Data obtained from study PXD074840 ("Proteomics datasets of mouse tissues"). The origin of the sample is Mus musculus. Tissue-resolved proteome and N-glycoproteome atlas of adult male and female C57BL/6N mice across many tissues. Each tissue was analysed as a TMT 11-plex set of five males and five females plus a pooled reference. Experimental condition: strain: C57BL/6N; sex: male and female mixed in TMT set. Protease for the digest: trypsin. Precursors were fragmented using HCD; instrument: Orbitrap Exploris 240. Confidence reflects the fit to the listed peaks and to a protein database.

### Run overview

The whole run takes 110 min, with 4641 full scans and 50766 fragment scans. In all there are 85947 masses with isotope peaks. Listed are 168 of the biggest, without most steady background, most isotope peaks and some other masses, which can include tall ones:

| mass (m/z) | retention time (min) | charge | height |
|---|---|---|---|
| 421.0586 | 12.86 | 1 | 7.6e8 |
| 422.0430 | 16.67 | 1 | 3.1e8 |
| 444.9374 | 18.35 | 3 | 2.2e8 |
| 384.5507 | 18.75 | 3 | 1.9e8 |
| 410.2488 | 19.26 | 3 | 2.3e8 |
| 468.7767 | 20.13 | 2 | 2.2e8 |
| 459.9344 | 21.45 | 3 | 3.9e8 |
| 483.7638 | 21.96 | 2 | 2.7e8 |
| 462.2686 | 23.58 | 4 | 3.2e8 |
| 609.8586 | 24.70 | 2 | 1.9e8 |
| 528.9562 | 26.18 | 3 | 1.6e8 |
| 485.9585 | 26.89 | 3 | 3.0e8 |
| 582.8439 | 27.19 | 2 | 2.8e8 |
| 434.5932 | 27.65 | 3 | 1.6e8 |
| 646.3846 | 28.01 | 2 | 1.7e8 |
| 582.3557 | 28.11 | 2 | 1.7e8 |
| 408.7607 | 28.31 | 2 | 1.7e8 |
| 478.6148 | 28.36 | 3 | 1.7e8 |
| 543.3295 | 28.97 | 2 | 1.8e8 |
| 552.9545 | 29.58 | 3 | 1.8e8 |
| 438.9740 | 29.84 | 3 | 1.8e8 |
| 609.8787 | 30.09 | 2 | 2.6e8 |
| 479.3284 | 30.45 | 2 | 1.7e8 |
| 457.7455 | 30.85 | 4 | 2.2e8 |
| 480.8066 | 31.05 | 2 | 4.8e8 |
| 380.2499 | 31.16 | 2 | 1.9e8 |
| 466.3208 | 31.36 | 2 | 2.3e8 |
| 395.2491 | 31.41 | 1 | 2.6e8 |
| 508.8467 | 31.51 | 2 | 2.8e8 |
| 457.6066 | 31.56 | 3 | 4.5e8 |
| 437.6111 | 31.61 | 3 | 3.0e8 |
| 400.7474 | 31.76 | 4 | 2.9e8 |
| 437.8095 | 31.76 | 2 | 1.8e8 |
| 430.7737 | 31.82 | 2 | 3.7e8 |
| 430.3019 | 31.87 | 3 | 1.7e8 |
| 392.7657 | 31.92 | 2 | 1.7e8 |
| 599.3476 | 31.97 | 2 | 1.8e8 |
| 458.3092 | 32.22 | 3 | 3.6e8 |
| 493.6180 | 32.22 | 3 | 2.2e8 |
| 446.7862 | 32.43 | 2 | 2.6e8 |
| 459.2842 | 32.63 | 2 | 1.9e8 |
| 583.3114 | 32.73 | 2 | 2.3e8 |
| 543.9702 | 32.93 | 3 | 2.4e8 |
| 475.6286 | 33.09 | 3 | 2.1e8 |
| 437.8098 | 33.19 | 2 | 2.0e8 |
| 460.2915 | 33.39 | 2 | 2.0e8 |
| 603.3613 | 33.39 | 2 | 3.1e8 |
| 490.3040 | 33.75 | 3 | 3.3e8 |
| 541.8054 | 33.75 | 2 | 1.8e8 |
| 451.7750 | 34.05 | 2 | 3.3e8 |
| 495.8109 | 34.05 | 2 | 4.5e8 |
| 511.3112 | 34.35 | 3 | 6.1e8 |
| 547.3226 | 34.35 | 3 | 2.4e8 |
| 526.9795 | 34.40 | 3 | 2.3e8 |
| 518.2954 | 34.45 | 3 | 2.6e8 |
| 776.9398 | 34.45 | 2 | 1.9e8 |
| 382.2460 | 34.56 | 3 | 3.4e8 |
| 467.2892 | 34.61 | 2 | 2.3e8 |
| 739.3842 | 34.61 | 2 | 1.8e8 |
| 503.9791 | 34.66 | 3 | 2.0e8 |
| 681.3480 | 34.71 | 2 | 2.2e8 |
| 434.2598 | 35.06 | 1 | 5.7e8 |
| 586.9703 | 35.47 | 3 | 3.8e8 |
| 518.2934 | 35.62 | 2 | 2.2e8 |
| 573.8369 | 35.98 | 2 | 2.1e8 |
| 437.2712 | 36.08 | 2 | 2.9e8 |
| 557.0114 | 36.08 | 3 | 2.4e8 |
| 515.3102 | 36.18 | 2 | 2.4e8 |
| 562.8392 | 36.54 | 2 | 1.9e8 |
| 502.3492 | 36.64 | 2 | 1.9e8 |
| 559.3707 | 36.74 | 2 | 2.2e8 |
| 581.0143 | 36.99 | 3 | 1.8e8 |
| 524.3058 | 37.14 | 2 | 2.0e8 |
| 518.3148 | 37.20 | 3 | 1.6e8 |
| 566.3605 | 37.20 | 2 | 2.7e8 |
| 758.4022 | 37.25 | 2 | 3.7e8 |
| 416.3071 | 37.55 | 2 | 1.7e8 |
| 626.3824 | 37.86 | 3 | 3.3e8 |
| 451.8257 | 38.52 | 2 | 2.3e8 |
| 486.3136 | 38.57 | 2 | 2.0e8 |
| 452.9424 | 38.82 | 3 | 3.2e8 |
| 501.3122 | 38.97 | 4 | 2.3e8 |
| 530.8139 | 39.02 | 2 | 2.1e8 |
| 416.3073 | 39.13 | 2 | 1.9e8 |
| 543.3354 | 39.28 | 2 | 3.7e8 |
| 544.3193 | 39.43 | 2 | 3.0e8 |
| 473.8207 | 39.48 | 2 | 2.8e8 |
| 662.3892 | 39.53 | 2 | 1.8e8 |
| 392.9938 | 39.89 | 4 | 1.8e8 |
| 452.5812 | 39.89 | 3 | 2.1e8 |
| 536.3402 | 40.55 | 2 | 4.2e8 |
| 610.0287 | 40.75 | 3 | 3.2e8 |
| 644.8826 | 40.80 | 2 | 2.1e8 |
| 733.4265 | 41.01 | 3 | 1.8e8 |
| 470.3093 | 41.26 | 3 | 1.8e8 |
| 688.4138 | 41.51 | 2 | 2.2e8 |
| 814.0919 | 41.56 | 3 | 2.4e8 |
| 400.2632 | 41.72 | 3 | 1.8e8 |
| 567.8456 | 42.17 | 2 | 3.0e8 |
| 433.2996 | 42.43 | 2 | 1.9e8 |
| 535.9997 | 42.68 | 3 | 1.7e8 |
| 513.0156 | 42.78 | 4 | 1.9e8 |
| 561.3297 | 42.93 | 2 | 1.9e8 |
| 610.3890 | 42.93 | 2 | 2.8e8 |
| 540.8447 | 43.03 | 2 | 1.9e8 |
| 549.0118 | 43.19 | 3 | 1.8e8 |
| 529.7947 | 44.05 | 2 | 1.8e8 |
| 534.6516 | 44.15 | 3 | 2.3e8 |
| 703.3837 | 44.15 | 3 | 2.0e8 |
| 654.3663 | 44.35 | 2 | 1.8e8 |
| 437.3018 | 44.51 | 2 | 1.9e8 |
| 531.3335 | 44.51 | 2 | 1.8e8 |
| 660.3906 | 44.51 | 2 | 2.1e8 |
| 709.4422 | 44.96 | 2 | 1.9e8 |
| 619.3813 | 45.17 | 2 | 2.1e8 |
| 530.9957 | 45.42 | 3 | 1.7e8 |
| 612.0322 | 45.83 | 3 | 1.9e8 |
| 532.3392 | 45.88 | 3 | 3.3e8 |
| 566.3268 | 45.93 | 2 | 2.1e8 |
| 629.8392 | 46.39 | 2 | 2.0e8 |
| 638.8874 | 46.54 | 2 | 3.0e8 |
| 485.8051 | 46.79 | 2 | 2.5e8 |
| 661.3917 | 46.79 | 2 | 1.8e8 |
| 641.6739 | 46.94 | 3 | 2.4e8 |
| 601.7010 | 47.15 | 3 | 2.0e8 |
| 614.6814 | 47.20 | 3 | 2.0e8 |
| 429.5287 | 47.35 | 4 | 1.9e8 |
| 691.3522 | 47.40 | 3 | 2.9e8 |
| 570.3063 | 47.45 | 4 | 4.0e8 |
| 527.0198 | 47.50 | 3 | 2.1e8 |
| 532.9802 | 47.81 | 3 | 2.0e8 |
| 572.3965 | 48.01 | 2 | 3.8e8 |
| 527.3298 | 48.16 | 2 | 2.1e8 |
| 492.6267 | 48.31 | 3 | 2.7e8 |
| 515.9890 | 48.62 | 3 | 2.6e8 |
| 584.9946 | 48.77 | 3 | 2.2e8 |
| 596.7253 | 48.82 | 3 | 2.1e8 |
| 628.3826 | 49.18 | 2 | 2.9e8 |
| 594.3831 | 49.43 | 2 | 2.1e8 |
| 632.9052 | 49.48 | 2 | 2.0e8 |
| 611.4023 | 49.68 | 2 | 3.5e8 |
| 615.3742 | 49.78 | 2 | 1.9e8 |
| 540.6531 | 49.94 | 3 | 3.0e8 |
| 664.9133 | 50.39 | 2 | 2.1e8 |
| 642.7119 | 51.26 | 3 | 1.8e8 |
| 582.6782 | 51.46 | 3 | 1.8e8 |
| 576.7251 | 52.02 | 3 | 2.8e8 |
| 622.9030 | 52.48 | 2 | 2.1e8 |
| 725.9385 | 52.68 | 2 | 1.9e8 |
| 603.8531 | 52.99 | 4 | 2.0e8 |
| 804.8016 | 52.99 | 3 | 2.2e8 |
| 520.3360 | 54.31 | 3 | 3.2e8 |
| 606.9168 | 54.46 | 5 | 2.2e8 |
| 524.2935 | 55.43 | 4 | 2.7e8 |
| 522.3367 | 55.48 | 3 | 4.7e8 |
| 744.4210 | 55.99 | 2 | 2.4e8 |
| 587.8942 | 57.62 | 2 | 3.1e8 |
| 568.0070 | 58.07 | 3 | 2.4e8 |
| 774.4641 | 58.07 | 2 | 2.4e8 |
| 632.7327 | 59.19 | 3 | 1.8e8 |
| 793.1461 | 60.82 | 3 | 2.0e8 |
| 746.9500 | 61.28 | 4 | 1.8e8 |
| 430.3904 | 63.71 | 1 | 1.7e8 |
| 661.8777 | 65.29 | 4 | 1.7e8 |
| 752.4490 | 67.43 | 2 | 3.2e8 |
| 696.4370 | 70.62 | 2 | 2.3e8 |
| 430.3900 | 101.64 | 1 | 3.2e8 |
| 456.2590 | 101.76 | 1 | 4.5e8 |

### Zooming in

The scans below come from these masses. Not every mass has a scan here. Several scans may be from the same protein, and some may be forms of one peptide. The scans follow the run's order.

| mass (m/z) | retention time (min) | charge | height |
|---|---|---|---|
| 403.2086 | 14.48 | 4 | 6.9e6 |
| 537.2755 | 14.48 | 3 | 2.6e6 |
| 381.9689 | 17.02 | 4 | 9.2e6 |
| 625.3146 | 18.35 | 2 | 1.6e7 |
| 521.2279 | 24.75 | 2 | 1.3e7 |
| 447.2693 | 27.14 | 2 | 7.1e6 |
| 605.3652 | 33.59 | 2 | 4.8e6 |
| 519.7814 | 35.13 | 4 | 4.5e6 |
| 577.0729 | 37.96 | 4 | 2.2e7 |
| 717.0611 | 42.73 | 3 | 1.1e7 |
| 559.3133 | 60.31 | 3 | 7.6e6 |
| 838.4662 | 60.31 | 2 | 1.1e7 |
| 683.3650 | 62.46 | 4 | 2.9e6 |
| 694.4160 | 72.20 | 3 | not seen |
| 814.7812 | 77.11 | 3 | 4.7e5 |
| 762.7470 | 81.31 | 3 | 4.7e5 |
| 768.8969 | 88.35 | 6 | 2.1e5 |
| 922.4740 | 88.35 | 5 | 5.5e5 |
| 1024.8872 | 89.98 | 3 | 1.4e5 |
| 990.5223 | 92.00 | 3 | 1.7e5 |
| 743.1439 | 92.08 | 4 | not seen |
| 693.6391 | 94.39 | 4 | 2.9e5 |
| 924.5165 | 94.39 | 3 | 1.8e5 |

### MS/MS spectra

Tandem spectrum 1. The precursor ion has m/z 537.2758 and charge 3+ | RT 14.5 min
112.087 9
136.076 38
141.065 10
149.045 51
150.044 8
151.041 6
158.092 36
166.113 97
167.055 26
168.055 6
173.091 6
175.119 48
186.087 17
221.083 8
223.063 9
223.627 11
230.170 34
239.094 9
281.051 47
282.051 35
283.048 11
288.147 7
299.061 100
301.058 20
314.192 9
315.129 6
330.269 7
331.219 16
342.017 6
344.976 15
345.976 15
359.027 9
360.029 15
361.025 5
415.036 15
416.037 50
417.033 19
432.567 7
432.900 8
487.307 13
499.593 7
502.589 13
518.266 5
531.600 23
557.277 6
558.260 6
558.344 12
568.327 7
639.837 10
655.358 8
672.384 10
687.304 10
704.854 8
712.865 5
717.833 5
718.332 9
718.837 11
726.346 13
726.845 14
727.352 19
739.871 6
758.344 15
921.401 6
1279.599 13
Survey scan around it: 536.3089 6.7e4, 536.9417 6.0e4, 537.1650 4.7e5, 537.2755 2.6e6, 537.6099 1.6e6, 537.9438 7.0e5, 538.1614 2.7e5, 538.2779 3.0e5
Assigned peaks: 112.087 (imm R-NH3), 136.076 (imm Y), 158.092 (a2), 166.113 (y2 2+), 175.119 (y1), 186.087 (b2), 223.627 (y3 2+), 230.170 (tag ion), 288.147 (y4 2+), 314.192 (y2-NH3), 315.129 (b3), 331.219 (y2), 432.567 (y8 3+), 432.900 (y8 3+ isotope), 518.266 (b7 2+), 531.600 (parent-NH3 3+), 557.277 (y4-H2O), 558.260 (y4-NH3), 558.344 (internal AEK(tmt)), 639.837 (y8-NH3 2+), 655.358 (b4-NH3), 672.384 (b4), 687.304 (y5-NH3), 712.865 (y9 2+), 739.871 (y10-NH3 2+), 758.344 (y6-NH3), 921.401 (y7-NH3), 1279.599 (b9)
Peptide candidates:
- NAEK(tmt)YAEEDRR | high, 99%

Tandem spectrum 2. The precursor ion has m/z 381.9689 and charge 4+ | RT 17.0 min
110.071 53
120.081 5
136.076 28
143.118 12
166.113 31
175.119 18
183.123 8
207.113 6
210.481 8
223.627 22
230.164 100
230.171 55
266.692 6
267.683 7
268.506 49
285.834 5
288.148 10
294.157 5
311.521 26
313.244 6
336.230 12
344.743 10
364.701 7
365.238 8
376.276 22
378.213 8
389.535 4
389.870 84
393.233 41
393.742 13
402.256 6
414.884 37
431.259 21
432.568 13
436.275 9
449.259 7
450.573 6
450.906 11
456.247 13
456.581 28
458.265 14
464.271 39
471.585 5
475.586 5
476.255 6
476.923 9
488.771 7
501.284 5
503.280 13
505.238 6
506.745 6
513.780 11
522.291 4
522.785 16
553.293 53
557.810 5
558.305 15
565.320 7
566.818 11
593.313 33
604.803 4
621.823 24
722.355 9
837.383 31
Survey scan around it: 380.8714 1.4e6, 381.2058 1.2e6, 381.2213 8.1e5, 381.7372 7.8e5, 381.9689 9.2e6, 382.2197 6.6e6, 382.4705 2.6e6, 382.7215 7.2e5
Assigned peaks: 136.076 (imm Y), 230.164 (y3 3+), 230.171 (tag ion), 266.692 (y2 2+), 268.506 (y4 3+), 311.521 (y5 3+), 336.230 (y3-NH3 2+), 344.743 (y3 2+), 365.238 (a1), 376.276 (y1), 378.213 (y7 3+), 393.233 (b1), 393.742 (y4-NH3 2+), 402.256 (y4 2+), 436.275 (a2), 458.265 (y5-NH3 2+), 464.271 (b2), 522.291 (y6-H2O 2+), 522.785 (y6-NH3 2+), 557.810 (y7-H2O 2+), 558.305 (y7-NH3 2+), 565.320 (a3), 566.818 (y7 2+), 593.313 (b3), 722.355 (b4), 837.383 (b5)
Peptide candidates:
- (tmt)-YAEEDRRK(tmt) | high, 99%

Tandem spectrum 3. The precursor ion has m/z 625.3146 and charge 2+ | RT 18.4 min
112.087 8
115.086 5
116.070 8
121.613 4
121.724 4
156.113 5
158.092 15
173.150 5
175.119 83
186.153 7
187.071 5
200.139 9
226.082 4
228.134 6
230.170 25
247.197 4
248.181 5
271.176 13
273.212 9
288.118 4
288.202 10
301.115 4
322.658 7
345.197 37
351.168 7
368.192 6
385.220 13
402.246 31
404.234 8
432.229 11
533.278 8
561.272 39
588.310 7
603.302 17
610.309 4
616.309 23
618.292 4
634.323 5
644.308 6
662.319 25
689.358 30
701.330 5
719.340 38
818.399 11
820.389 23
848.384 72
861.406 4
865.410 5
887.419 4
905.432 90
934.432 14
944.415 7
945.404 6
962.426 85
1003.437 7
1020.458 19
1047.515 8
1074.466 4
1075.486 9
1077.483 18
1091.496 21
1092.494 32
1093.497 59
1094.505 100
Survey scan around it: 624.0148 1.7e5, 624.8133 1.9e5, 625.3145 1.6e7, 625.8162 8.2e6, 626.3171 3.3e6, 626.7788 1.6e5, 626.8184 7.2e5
Assigned peaks: 112.087 (imm R-NH3), 158.092 (y1-NH3), 175.119 (y1), 187.071 (internal GE), 200.139 (internal NI-CO), 228.134 (internal NI), 230.170 (tag ion), 271.176 (y2-NH3), 288.118 (internal ETG), 288.202 (y2), 301.115 (internal GEN), 345.197 (b1), 385.220 (y3-NH3), 402.246 (y3), 404.234 (a2), 432.229 (b2), 533.278 (a3), 561.272 (b3), 588.310 (y5), 616.309 (parent-H2O 2+), 634.323 (a4), 644.308 (b4-H2O), 662.319 (b4), 689.358 (y6), 701.330 (b5-H2O), 719.340 (b5), 818.399 (y7), 820.389 (a6), 848.384 (b6), 887.419 (y8-H2O), 905.432 (y8), 934.432 (a7), 944.415 (b7-H2O), 945.404 (b7-NH3), 962.426 (b7)
Peptide candidates:
- (tmt)-DSETGENIR | high, 99%

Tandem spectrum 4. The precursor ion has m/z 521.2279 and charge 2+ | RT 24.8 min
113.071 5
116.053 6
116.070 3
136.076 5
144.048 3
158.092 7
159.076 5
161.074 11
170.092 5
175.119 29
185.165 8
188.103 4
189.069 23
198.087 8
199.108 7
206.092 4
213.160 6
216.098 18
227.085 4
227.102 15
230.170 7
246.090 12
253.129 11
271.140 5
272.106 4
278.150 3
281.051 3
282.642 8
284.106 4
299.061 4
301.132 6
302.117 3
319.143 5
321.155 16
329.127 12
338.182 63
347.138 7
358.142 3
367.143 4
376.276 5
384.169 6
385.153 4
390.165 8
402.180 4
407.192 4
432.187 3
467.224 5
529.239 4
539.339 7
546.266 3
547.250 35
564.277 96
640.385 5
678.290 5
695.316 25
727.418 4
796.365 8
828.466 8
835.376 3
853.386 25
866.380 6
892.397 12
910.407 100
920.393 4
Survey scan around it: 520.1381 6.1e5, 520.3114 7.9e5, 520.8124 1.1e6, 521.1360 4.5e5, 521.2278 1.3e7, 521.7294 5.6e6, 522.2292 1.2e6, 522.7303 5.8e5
Assigned peaks: no ion series assigned
Peptide candidates: no peptide assigned

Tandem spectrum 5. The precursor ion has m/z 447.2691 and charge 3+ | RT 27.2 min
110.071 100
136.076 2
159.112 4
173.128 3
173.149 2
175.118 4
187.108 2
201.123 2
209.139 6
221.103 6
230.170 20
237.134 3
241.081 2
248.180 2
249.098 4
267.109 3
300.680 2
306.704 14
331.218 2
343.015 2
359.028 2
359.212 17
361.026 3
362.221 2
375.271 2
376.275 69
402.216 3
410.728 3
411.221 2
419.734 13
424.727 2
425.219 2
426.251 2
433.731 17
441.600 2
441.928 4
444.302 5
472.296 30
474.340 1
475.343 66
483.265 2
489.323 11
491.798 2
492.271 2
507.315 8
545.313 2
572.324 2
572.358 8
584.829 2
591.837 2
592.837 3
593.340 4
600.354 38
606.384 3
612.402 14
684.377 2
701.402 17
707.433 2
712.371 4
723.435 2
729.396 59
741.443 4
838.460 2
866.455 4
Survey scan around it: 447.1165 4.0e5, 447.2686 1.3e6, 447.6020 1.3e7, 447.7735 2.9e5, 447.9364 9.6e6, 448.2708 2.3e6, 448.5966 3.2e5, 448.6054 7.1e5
Assigned peaks: no ion series assigned
Peptide candidates: no peptide assigned

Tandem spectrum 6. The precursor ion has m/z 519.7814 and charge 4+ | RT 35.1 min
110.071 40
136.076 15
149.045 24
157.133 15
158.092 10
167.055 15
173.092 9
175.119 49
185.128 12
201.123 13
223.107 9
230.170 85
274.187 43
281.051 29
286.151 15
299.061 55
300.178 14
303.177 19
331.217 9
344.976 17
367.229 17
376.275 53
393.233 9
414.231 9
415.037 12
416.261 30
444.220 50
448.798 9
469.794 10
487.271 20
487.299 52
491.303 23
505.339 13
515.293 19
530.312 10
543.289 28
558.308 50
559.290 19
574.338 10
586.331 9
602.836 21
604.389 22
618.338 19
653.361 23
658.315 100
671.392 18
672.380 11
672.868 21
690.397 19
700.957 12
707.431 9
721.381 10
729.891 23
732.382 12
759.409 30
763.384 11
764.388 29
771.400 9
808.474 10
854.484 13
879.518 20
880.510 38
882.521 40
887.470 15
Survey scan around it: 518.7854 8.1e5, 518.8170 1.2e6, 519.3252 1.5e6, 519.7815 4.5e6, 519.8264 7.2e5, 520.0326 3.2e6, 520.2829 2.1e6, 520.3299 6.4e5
Assigned peaks: 158.092 (y1-NH3), 175.119 (y1), 230.170 (tag ion), 286.151 (b2), 303.177 (y2), 416.261 (y3), 444.220 (b4), 487.299 (y4), 515.293 (a5), 543.289 (b5), 574.338 (internal TK(tmt)D), 602.836 (y8 2+), 618.338 (y5), 653.361 (y9 2+), 658.315 (b6), 672.868 (b10 2+), 721.381 (b11-NH3 2+), 729.891 (b11 2+), 732.382 (y6), 771.400 (b7), 887.470 (b14 2+)
Peptide candidates:
- RETGVDLTK(tmt)DNMALQR | high, 99%

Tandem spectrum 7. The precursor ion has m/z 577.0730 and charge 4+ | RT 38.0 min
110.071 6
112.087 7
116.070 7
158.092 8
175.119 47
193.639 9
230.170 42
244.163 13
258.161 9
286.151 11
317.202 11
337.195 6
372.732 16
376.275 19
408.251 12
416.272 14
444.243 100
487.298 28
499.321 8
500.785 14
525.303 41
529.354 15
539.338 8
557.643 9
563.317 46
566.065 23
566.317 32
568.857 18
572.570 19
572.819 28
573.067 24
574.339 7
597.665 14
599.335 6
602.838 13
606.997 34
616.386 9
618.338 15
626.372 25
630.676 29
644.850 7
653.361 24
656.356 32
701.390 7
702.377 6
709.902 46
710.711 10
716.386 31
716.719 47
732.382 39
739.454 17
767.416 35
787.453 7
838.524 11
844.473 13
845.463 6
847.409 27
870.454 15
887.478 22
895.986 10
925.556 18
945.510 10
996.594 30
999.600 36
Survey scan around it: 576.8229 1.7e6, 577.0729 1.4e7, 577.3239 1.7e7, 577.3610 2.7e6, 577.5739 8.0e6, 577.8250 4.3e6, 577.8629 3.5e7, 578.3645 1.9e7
Against scan 6, this peptide measures about 229.17 Da heavier. Shared peaks include that scan's y1, y4, y5, y6, y8 2+ and y9 2+. Moved by the same mass, divided by the ion's charge: that scan's b6 to 887.478, b10 2+ to 787.453, b11 2+ to 844.473.
Assigned peaks: 112.087 (imm R-NH3), 158.092 (y1-NH3), 175.119 (y1), 193.639 (b1 2+), 230.170 (tag ion), 258.161 (b2 2+), 286.151 (y2-NH3), 337.195 (b4 2+), 444.243 (b6 2+), 487.298 (y4), 500.785 (b7 2+), 525.303 (b10 3+), 563.317 (b11 3+), 572.570 (parent-H2O 4+), 572.819 (parent-NH3 4+), 573.067 (parent-NH3 4+ isotope), 574.339 (internal TK(tmt)D), 597.665 (y14 3+), 599.335 (b3-NH3), 602.838 (y8 2+), 606.997 (b12 3+), 618.338 (y5), 630.676 (b13 3+), 644.850 (y9-NH3 2+), 653.361 (y9 2+), 656.356 (b4-NH3), 701.390 (y10-NH3 2+), 709.902 (y10 2+), 732.382 (y6), 767.416 (y11 2+), 787.453 (b10 2+), 844.473 (b11 2+), 845.463 (y13 2+), 847.409 (y7), 870.454 (b6-NH3), 887.478 (b6), 895.986 (y14 2+), 945.510 (b13 2+)
Peptide candidates:
- (tmt)-RETGVDLTK(tmt)DNMALQR | high, 99%

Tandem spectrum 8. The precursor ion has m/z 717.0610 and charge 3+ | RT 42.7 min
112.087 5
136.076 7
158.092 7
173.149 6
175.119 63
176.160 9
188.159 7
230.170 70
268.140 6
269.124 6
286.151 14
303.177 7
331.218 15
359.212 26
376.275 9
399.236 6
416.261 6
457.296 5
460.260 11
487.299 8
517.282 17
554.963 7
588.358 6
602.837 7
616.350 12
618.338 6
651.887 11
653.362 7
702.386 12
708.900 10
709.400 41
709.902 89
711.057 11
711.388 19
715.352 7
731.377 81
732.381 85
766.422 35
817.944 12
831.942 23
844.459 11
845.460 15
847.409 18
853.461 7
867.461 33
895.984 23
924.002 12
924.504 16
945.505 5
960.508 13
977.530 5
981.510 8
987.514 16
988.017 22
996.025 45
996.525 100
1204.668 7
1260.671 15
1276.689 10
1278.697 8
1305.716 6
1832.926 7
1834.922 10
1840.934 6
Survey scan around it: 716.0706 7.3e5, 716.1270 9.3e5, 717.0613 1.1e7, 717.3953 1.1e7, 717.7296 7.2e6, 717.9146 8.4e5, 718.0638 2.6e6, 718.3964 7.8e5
Compared with scan 6, this peptide measures about 73.06 Da heavier. The peaks in common include scan 6's y1, y2, y3, y4, y5, y6, y8 2+ and y9 2+. Moved by the same mass: scan 6's b2 to 359.212 (b1 here), b4 to 517.282 (b3 here), b5 to 616.350 (b4 here), b6 to 731.377 (b5 here), b7 to 844.459 (b6 here).
Assigned peaks: 112.087 (imm R-NH3), 158.092 (y1-NH3), 175.119 (y1), 230.170 (tag ion), 286.151 (y2-NH3), 303.177 (y2), 331.218 (a1), 359.212 (b1), 399.236 (y3-NH3), 416.261 (y3), 460.260 (b2), 487.299 (y4), 517.282 (b3), 588.358 (a4), 602.837 (y8 2+), 616.350 (b4), 618.338 (y5), 651.887 (b8 2+), 653.362 (y9 2+), 709.400 (b9 2+), 709.902 (y10 2+), 711.057 (parent-H2O 3+), 711.388 (parent-NH3 3+), 715.352 (y6-NH3), 731.377 (b5), 732.381 (y6), 766.422 (b10 2+), 831.942 (b11 2+), 844.459 (b6), 845.460 (y13 2+), 847.409 (y7), 867.461 (b12 2+), 895.984 (y14 2+), 924.002 (b13 2+), 924.504 (b13 2+ isotope), 945.505 (b7), 1204.668 (y8), 1305.716 (y9)
Peptide candidates:
- (tmt)-ETGVDLTK(tmt)DNMALQR | high, 99%

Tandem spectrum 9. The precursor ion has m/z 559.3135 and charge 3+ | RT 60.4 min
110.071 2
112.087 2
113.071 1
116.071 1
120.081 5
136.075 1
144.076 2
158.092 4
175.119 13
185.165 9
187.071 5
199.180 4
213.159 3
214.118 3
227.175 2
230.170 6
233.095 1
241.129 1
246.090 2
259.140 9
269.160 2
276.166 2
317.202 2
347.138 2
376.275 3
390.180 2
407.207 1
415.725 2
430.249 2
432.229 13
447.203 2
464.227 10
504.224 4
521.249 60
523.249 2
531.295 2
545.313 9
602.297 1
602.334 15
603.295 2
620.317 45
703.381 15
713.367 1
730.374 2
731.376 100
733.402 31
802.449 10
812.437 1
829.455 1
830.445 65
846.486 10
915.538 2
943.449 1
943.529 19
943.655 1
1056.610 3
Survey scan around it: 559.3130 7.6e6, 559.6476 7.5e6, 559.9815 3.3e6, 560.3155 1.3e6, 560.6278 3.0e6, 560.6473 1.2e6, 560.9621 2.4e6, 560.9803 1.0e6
Assigned peaks: 112.087 (imm R-NH3), 158.092 (y1-NH3), 175.119 (y1), 185.165 (internal VI-CO), 187.071 (internal GE), 199.180 (internal IL-CO), 213.159 (internal VI), 214.118 (internal VGG), 227.175 (internal IL), 230.170 (tag ion), 233.095 (internal MT), 246.090 (internal GGM), 259.140 (y2-NH3), 276.166 (y2), 317.202 (b1), 347.138 (internal GGMT), 390.180 (y3-NH3), 407.207 (y3), 432.229 (b2), 447.203 (y4-NH3), 464.227 (y4), 504.224 (y5-NH3), 521.249 (y5), 545.313 (b3), 602.334 (b4), 603.295 (y6-NH3), 620.317 (y6), 703.381 (a5), 713.367 (b5-H2O), 731.376 (b5), 733.402 (y7), 802.449 (a6), 812.437 (b6-H2O), 829.455 (y8-NH3), 830.445 (b6), 846.486 (y8), 915.538 (a7), 943.529 (b7), 1056.610 (b8)
Peptide candidates:
- (tmt)-SDIGEVILVGGMTR | high, 99%

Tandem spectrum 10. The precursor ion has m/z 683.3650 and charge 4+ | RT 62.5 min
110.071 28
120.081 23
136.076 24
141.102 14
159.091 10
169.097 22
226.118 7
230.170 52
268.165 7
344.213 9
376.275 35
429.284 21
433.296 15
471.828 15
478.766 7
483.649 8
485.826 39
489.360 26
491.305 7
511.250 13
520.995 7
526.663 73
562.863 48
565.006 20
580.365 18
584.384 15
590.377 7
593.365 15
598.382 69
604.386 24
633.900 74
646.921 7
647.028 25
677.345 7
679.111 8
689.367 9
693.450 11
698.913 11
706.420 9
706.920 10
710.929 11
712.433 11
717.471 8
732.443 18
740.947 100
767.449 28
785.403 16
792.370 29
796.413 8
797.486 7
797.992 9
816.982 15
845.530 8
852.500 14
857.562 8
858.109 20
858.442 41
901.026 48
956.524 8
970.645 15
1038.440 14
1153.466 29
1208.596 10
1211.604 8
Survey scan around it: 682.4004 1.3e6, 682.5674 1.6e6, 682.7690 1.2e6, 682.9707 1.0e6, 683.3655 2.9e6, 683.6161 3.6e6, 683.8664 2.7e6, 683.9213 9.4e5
Assigned peaks: 120.081 (imm F), 230.170 (tag ion), 344.213 (b1), 376.275 (y1), 433.296 (y2), 483.649 (y8 3+), 526.663 (y9 3+), 565.006 (y10 3+), 580.365 (y3), 590.377 (y6 2+), 646.921 (y7 2+), 647.028 (y12 3+), 677.345 (b4), 679.111 (parent-NH3 4+), 693.450 (y4), 792.370 (b5), 796.413 (y16 3+), 1038.440 (b7), 1153.466 (b8)
Peptide candidates:
- (tmt)-NFGEDMDDERLK(tmt)ELFGK(tmt) | high, 99%

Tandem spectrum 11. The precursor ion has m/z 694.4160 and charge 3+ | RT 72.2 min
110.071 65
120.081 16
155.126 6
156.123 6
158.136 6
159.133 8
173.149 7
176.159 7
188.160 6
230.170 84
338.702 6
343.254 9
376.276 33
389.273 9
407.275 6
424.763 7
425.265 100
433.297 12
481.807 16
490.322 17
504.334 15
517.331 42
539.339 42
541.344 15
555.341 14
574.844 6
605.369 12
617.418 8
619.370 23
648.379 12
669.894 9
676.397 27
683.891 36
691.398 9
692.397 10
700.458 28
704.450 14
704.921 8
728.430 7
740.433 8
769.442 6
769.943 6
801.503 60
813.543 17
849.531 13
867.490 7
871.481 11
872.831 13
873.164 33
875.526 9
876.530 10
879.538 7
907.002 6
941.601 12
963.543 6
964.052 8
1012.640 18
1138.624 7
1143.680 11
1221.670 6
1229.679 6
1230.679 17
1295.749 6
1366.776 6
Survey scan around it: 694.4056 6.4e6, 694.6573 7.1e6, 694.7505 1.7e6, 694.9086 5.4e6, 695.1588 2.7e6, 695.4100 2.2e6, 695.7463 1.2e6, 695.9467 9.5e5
Assigned peaks: 110.071 (imm H), 120.081 (imm F), 230.170 (tag ion), 343.254 (b1), 376.276 (y1), 433.297 (y2), 490.322 (b2), 504.334 (y3), 617.418 (y4), 691.398 (y11 2+), 700.458 (b4), 704.450 (y5), 801.503 (y6), 813.543 (b5), 941.601 (b6), 1012.640 (b7), 1143.680 (b8)
Peptide candidates:
- (tmt)-LFPLIQAMHPSLAGK(tmt) | high, 99%

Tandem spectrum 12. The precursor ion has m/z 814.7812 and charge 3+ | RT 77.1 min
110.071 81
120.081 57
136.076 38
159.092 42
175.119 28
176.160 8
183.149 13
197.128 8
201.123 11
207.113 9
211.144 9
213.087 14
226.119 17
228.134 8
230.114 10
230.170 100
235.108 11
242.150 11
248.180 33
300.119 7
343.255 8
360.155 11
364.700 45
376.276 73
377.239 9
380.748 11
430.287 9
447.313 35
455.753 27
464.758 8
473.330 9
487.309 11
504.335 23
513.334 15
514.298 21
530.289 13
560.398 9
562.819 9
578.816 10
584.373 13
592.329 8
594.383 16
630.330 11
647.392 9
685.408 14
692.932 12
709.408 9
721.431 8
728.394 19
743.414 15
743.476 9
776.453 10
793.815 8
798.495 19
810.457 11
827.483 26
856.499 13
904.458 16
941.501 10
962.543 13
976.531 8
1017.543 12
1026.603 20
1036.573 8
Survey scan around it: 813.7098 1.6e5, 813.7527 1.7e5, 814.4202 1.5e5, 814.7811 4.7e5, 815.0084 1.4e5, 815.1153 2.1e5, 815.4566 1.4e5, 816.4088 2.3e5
Assigned peaks: 120.081 (imm F), 136.076 (imm Y), 175.119 (y1), 230.170 (tag ion), 377.239 (b1), 380.748 (y4 2+), 592.329 (b3), 776.453 (b5), 962.543 (y6), 976.531 (b7)
Peptide candidates:
- (tmt)-FSQLAEAYEVLSDEVK(tmt)R | medium, 80%
Probably co-isolated: (tmt)-SLPASLVEPDFVM(ox)TDFAK(tmt), charge 3, m/z 814.44; its peaks: 376.276 (y1), 430.287 (b2), 447.313 (y2), 594.383 (y3), 685.408 (b5), 709.408 (y4), 798.495 (b6), 810.457 (y5), 1026.603 (b8)

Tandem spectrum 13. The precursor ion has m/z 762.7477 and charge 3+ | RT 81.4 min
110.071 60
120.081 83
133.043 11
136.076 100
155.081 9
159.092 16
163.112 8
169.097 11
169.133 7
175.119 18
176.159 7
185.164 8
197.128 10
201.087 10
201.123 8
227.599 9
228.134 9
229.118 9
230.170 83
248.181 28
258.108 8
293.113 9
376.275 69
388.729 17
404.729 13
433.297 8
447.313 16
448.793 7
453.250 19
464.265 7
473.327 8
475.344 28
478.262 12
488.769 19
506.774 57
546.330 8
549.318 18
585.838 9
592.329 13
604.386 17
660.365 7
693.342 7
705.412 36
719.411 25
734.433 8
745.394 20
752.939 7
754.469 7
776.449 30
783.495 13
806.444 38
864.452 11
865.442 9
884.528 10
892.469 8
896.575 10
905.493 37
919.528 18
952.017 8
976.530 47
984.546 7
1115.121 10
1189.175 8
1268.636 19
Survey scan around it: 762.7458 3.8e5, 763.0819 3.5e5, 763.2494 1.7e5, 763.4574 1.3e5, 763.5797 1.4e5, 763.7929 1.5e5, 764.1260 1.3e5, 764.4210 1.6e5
Assigned peaks: 120.081 (imm F), 136.076 (imm Y), 201.087 (internal AE), 201.123 (internal LS), 229.118 (internal EV), 230.170 (tag ion), 293.113 (internal YE), 376.275 (y1), 464.265 (b2), 475.344 (y2), 592.329 (b3), 604.386 (y3), 705.412 (b4), 719.411 (y4), 776.449 (b5), 806.444 (y5), 905.493 (b6), 919.528 (y6), 976.530 (b7), 1268.636 (b9)
Peptide candidates:
- (tmt)-FSQLAEAYEVLSDEVK(tmt) | high, 99%

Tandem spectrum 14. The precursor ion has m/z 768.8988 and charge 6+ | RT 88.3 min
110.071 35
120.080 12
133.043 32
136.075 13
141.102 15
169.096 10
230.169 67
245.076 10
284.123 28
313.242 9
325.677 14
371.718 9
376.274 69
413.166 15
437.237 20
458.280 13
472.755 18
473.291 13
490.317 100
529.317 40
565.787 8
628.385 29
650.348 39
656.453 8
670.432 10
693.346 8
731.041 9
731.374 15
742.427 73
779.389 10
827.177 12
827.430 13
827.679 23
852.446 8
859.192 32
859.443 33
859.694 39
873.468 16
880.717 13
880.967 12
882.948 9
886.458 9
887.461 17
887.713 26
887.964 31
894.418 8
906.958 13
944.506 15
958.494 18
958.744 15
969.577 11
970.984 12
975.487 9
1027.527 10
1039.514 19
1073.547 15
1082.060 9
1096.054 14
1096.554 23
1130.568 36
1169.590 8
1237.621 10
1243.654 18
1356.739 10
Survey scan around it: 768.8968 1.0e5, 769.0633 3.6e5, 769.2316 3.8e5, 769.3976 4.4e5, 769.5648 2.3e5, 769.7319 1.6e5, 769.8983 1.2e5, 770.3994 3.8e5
Assigned peaks: 110.071 (imm H), 120.080 (imm F), 133.043 (imm C(cam)), 141.102 (internal PA-CO), 169.096 (internal PA), 230.169 (tag ion), 245.076 (internal DE), 284.123 (internal PAD), 325.677 (y3 2+), 376.274 (y1), 413.166 (internal PADE), 458.280 (b2), 473.291 (y2-NH3), 490.317 (y2), 529.317 (b3), 628.385 (b4), 650.348 (y3), 742.427 (b5), 779.389 (y4), 873.468 (b6), 894.418 (y5), 944.506 (b7), 1073.547 (b8), 1130.568 (b9), 1243.654 (b10), 1356.739 (b11)
Peptide candidates:
- (tmt)-VEAVNMAEGIIHDTETK(tmt)MEEFK(tmt)DQLPADEC(cam)NK(tmt) | fairly high, 90%

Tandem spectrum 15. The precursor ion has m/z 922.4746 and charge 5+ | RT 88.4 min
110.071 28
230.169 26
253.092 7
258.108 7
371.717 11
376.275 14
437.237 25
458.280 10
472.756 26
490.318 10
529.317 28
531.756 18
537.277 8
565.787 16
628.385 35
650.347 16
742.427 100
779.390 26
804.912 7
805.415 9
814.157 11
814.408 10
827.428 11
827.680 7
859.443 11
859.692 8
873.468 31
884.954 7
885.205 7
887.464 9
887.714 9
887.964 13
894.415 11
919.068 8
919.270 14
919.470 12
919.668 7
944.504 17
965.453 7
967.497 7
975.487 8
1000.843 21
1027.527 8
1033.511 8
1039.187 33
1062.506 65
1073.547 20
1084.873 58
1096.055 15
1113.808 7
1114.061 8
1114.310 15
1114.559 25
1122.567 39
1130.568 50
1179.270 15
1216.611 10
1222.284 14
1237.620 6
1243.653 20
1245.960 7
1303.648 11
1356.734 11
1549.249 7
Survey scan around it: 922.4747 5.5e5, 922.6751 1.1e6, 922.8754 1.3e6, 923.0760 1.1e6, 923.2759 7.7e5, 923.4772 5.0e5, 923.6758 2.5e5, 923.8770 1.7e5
The same neutral mass as scan 14, in a different charge state and at about the same time. Shared peaks include scan 14's b9, b10, b11, y1, y2, y3, y4 and y5.
Assigned peaks: 110.071 (imm H), 230.169 (tag ion), 253.092 (internal HD), 258.108 (internal AEG), 376.275 (y1), 458.280 (b2), 490.318 (y2), 529.317 (b3), 531.756 (y7 2+), 628.385 (b4), 650.347 (y3), 742.427 (b5), 779.390 (y4), 804.912 (b13 2+), 805.415 (b13 2+ isotope), 873.468 (b6), 894.415 (y5), 919.068 (parent-NH3 5+), 919.270 (parent-NH3 5+ isotope), 919.470 (parent-NH3 5+ 2nd isotope), 919.668 (parent-NH3 5+ 3rd isotope), 944.504 (b7), 965.453 (y6), 1000.843 (y19 3+), 1039.187 (y20 3+), 1062.506 (y7), 1073.547 (b8), 1084.873 (y21 3+), 1122.567 (y22 3+), 1130.568 (b9), 1179.270 (y24 3+), 1222.284 (y25 3+), 1243.653 (b10), 1245.960 (y26 3+), 1303.648 (y9), 1356.734 (b11)
Peptide candidates:
- (tmt)-VEAVNMAEGIIHDTETK(tmt)MEEFK(tmt)DQLPADEC(cam)NK(tmt) | high, 99%

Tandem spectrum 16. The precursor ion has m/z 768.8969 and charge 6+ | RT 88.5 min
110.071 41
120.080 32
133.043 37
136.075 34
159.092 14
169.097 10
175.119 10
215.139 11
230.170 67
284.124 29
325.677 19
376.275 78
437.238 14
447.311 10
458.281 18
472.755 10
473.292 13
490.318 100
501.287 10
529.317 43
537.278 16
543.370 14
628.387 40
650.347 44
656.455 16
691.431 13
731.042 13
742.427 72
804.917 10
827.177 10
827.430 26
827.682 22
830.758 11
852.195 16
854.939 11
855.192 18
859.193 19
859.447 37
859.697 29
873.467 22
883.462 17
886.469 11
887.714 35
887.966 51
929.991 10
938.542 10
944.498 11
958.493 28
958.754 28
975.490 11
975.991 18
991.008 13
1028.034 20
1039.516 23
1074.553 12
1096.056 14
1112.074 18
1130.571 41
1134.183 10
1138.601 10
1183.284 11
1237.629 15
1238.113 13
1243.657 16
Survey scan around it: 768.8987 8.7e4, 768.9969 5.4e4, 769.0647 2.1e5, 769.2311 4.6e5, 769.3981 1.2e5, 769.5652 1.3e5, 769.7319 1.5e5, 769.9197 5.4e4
The same neutral mass as scan 15, in a different charge state and at about the same time. Recurring here: scan 15's b6, b7, b9, b10, b13 2+, y1, y2 and y3.
Assigned peaks: 110.071 (imm H), 120.080 (imm F), 133.043 (imm C(cam)), 230.170 (tag ion), 284.124 (internal PAD), 325.677 (y3 2+), 376.275 (y1), 458.281 (b2), 473.292 (y2-NH3), 490.318 (y2), 529.317 (b3), 628.387 (b4), 650.347 (y3), 742.427 (b5), 804.917 (b13 2+), 873.467 (b6), 944.498 (b7), 1130.571 (b9), 1243.657 (b10)
Peptide candidates:
- (tmt)-VEAVNMAEGIIHDTETK(tmt)MEEFK(tmt)DQLPADEC(cam)NK(tmt) | fairly high, 90%

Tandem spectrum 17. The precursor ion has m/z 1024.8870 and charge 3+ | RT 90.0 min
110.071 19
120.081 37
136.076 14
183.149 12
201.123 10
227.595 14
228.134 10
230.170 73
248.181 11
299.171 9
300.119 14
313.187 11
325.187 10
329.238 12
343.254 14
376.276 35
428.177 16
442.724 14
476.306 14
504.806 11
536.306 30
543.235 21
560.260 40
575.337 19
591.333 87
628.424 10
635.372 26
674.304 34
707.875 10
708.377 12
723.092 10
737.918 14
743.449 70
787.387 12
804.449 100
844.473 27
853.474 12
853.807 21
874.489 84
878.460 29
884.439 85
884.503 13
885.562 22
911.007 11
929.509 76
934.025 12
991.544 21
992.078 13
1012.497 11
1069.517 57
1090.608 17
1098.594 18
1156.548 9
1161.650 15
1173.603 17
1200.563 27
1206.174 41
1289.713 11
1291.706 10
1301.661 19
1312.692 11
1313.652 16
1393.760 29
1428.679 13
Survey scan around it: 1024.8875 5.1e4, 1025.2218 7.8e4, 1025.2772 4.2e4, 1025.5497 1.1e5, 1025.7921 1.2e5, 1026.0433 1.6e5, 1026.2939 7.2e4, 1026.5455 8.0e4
Assigned peaks: 230.170 (tag ion), 299.171 (internal ANL), 300.119 (internal PSD), 313.187 (internal QIA), 343.254 (b1), 376.276 (y1), 428.177 (internal PSDQ), 536.306 (y2), 628.424 (b4), 635.372 (y3), 743.449 (b5), 874.489 (b6), 878.460 (y5), 991.544 (y6), 1090.608 (y7), 1161.650 (y8), 1173.603 (b9), 1289.713 (y9), 1301.661 (b10)
Peptide candidates:
- (tmt)-IATLDMPSDQIAANLQAVINEVC(cam)K(tmt) | high, 99%

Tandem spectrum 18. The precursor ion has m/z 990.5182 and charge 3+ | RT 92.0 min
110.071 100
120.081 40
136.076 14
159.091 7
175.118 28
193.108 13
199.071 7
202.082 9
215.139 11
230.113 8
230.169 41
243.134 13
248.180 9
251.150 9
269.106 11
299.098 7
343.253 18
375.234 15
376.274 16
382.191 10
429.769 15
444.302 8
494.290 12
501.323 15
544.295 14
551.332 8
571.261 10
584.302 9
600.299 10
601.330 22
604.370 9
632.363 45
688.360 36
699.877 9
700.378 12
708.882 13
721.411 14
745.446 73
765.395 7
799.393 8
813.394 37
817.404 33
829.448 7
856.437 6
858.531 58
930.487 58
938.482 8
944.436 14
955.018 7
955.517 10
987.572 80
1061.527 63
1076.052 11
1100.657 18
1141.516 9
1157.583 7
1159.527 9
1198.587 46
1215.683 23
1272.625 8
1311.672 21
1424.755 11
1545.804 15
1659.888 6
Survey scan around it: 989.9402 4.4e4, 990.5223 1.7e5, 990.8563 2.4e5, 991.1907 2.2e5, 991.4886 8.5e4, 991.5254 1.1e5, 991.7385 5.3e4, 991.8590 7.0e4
Assigned peaks: 110.071 (imm H), 175.118 (y1), 202.082 (internal NS), 215.139 (internal LE-CO), 230.169 (tag ion), 243.134 (internal LE), 251.150 (internal LH), 269.106 (internal HM), 343.253 (b1), 375.234 (y3), 382.191 (internal LHM), 444.302 (b2), 501.323 (b3), 584.302 (y5-NH3), 601.330 (y5), 604.370 (a4), 632.363 (b4), 688.360 (y6), 745.446 (b5), 799.393 (y7-H2O), 817.404 (y7), 858.531 (b6), 930.487 (y8), 955.018 (b15 2+), 955.517 (b15 2+ isotope), 987.572 (b7), 1061.527 (y9), 1100.657 (b8), 1198.587 (y10), 1215.683 (b9), 1311.672 (y11), 1424.755 (y12), 1545.804 (b12)
Peptide candidates:
- (tmt)-ITGMLLEIDNSELLHMLESPESLR | high, 99%

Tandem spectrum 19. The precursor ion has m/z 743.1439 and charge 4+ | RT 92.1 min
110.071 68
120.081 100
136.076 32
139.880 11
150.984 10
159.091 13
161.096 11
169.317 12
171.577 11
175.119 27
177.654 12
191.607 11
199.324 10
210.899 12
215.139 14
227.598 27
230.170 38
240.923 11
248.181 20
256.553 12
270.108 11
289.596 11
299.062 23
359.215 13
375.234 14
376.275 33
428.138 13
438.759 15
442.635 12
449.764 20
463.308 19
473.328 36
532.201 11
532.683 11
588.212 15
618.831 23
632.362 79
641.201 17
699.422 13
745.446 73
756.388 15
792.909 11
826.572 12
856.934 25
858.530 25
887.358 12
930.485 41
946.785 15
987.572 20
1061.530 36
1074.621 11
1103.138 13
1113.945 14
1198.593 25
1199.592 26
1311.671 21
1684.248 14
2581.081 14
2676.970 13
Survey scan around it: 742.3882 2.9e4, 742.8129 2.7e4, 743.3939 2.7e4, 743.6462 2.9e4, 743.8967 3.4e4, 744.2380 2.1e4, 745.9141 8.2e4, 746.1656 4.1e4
The same neutral mass as scan 18, at another charge and at about the same time. Shared peaks include scan 18's b6, b7, y1, y3, y8, y9, y10 and y11.
Assigned peaks: 110.071 (imm H), 175.119 (y1), 230.170 (tag ion), 375.234 (y3), 473.328 (a3), 632.362 (b4), 745.446 (b5), 858.530 (b6), 930.485 (y8), 987.572 (b7), 1061.530 (y9), 1198.593 (y10), 1199.592 (y10 isotope), 1311.671 (y11)
Peptide candidates:
- (tmt)-ITGMLLEIDNSELLHMLESPESLR | fairly high, 90%

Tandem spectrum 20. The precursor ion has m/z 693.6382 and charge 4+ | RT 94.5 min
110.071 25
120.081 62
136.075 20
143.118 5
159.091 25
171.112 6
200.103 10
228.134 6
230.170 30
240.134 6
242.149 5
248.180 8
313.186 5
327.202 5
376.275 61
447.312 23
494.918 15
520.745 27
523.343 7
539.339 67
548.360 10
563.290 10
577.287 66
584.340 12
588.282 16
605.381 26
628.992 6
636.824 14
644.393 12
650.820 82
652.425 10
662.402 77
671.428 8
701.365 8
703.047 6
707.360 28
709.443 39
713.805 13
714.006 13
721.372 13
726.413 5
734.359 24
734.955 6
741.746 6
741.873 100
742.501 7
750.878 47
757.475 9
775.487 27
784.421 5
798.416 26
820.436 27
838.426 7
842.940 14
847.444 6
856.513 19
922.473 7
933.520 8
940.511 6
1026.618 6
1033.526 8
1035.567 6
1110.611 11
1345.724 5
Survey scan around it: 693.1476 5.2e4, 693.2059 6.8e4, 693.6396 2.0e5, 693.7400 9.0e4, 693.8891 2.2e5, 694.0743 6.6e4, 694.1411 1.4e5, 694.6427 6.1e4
Assigned peaks: 110.071 (imm H), 120.081 (imm F), 143.118 (internal LG-CO), 171.112 (internal LG), 200.103 (internal AQ), 228.134 (internal LGG), 230.170 (tag ion), 313.186 (internal IAQ), 376.275 (y1), 447.312 (y2), 520.745 (b8 2+), 548.360 (y3), 577.287 (b9 2+), 588.282 (b4), 605.381 (y4), 644.393 (y5-H2O), 650.820 (b10 2+), 662.402 (y5), 701.365 (b5), 707.360 (b11 2+), 741.873 (b12-H2O 2+), 750.878 (b12 2+), 757.475 (y6-H2O), 775.487 (y6), 798.416 (b13-H2O 2+), 838.426 (b6), 842.940 (b14 2+)
Peptide candidates:
- (tmt)-DGADIHSDLFISIAQAILGGTAK(tmt) | high, 99%

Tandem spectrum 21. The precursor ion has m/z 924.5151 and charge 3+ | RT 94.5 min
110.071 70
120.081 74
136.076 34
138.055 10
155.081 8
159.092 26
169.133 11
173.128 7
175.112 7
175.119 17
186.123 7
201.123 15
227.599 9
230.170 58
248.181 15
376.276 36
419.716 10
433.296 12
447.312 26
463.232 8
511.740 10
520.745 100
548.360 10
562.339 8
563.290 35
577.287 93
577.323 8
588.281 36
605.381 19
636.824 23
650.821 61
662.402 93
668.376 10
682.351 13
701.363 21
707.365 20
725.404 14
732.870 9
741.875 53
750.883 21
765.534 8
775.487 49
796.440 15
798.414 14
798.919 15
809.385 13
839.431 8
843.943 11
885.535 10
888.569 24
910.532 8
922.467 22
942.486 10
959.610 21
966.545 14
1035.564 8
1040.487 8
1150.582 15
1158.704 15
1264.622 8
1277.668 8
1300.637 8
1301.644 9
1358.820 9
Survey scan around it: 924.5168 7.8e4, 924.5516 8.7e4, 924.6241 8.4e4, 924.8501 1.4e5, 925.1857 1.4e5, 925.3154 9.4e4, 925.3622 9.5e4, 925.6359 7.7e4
Same neutral mass as scan 20, at another charge and at about the same time. The peaks in common include that scan's b11 2+, b12 2+, y1, y2, y3, y4, y5 and y6.
Assigned peaks: 110.071 (imm H), 120.081 (imm F), 173.128 (internal IS-CO), 201.123 (internal IS), 230.170 (tag ion), 376.276 (y1), 419.716 (b6 2+), 447.312 (y2), 463.232 (b7 2+), 511.740 (b8-H2O 2+), 520.745 (b8 2+), 548.360 (y3), 577.287 (b9 2+), 588.281 (b4), 605.381 (y4), 650.821 (b10 2+), 662.402 (y5), 701.363 (b5), 707.365 (b11 2+), 741.875 (b12-H2O 2+), 750.883 (b12 2+), 775.487 (y6), 798.414 (b13-H2O 2+), 798.919 (b13-H2O 2+ isotope), 888.569 (y7), 942.486 (b16 2+), 959.610 (y8), 1040.487 (b8), 1158.704 (y10), 1300.637 (b10), 1301.644 (b10 isotope), 1358.820 (y12)
Peptide candidates:
- (tmt)-DGADIHSDLFISIAQAILGGTAK(tmt) | high, 99%

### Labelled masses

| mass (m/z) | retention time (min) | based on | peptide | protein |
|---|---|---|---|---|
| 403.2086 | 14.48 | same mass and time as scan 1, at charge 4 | NAEK(tmt)YAEEDRR | Hspa9 |
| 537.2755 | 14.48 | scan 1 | NAEK(tmt)YAEEDRR | Hspa9 |
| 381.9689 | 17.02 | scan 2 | (tmt)-YAEEDRRK(tmt) | Hspa9 |
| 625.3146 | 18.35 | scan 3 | (tmt)-DSETGENIR | Hspa9 |
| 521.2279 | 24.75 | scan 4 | not assigned | - |
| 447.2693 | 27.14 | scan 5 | not assigned | - |
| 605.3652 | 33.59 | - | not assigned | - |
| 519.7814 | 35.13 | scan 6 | RETGVDLTK(tmt)DNMALQR | Hspa9 |
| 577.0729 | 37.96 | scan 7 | (tmt)-RETGVDLTK(tmt)DNMALQR | Hspa9 |
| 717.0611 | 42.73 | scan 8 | (tmt)-ETGVDLTK(tmt)DNMALQR | Hspa9 |
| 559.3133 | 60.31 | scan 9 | (tmt)-SDIGEVILVGGMTR | Hspa9 |
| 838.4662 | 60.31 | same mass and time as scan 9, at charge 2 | (tmt)-SDIGEVILVGGMTR | Hspa9 |
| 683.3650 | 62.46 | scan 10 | (tmt)-NFGEDMDDERLK(tmt)ELFGK(tmt) | Pabpc1 |
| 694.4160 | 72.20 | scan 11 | (tmt)-LFPLIQAMHPSLAGK(tmt) | Pabpc1 |
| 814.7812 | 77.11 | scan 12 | (tmt)-FSQLAEAYEVLSDEVK(tmt)R (uncertain) | Dnaja3, if the peptide is right |
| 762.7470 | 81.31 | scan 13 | (tmt)-FSQLAEAYEVLSDEVK(tmt) | Dnaja3 |
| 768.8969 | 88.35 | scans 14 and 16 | (tmt)-VEAVNMAEGIIHDTETK(tmt)MEEFK(tmt)DQLPADEC(cam)NK(tmt) | Hspa9 |
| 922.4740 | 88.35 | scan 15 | (tmt)-VEAVNMAEGIIHDTETK(tmt)MEEFK(tmt)DQLPADEC(cam)NK(tmt) | Hspa9 |
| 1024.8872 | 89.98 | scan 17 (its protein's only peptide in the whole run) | (tmt)-IATLDMPSDQIAANLQAVINEVC(cam)K(tmt) | Mrpl1 (rests on one peptide) |
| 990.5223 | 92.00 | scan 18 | (tmt)-ITGMLLEIDNSELLHMLESPESLR | Pabpc1 |
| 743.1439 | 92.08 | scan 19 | (tmt)-ITGMLLEIDNSELLHMLESPESLR | Pabpc1 |
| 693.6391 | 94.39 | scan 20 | (tmt)-DGADIHSDLFISIAQAILGGTAK(tmt) | Dnaja3 |
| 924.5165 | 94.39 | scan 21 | (tmt)-DGADIHSDLFISIAQAILGGTAK(tmt) | Dnaja3 |

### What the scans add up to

- Scans 1, 2, 3, 6, 7, 8, 9, 14, 15 and 16: 7 peptides of Stress-70 protein, mitochondrial (Hspa9, P38647). These scans cover residues 292-307, 378-391, 564-575, 579-610 and 626-634 of its 679 residues.
- Scans 10, 11, 18 and 19: 3 peptides of Polyadenylate-binding protein 1 (Pabpc1, P29341). These scans cover residues 197-213 and 566-604 of its 636 residues.
- Scans 13, 20 and 21: 2 peptides of DnaJ homolog subfamily A member 3, mitochondrial (Dnaja3, Q99M87). These scans cover residues 135-150 and 342-364 of its 480 residues. Scan 12 may belong here too.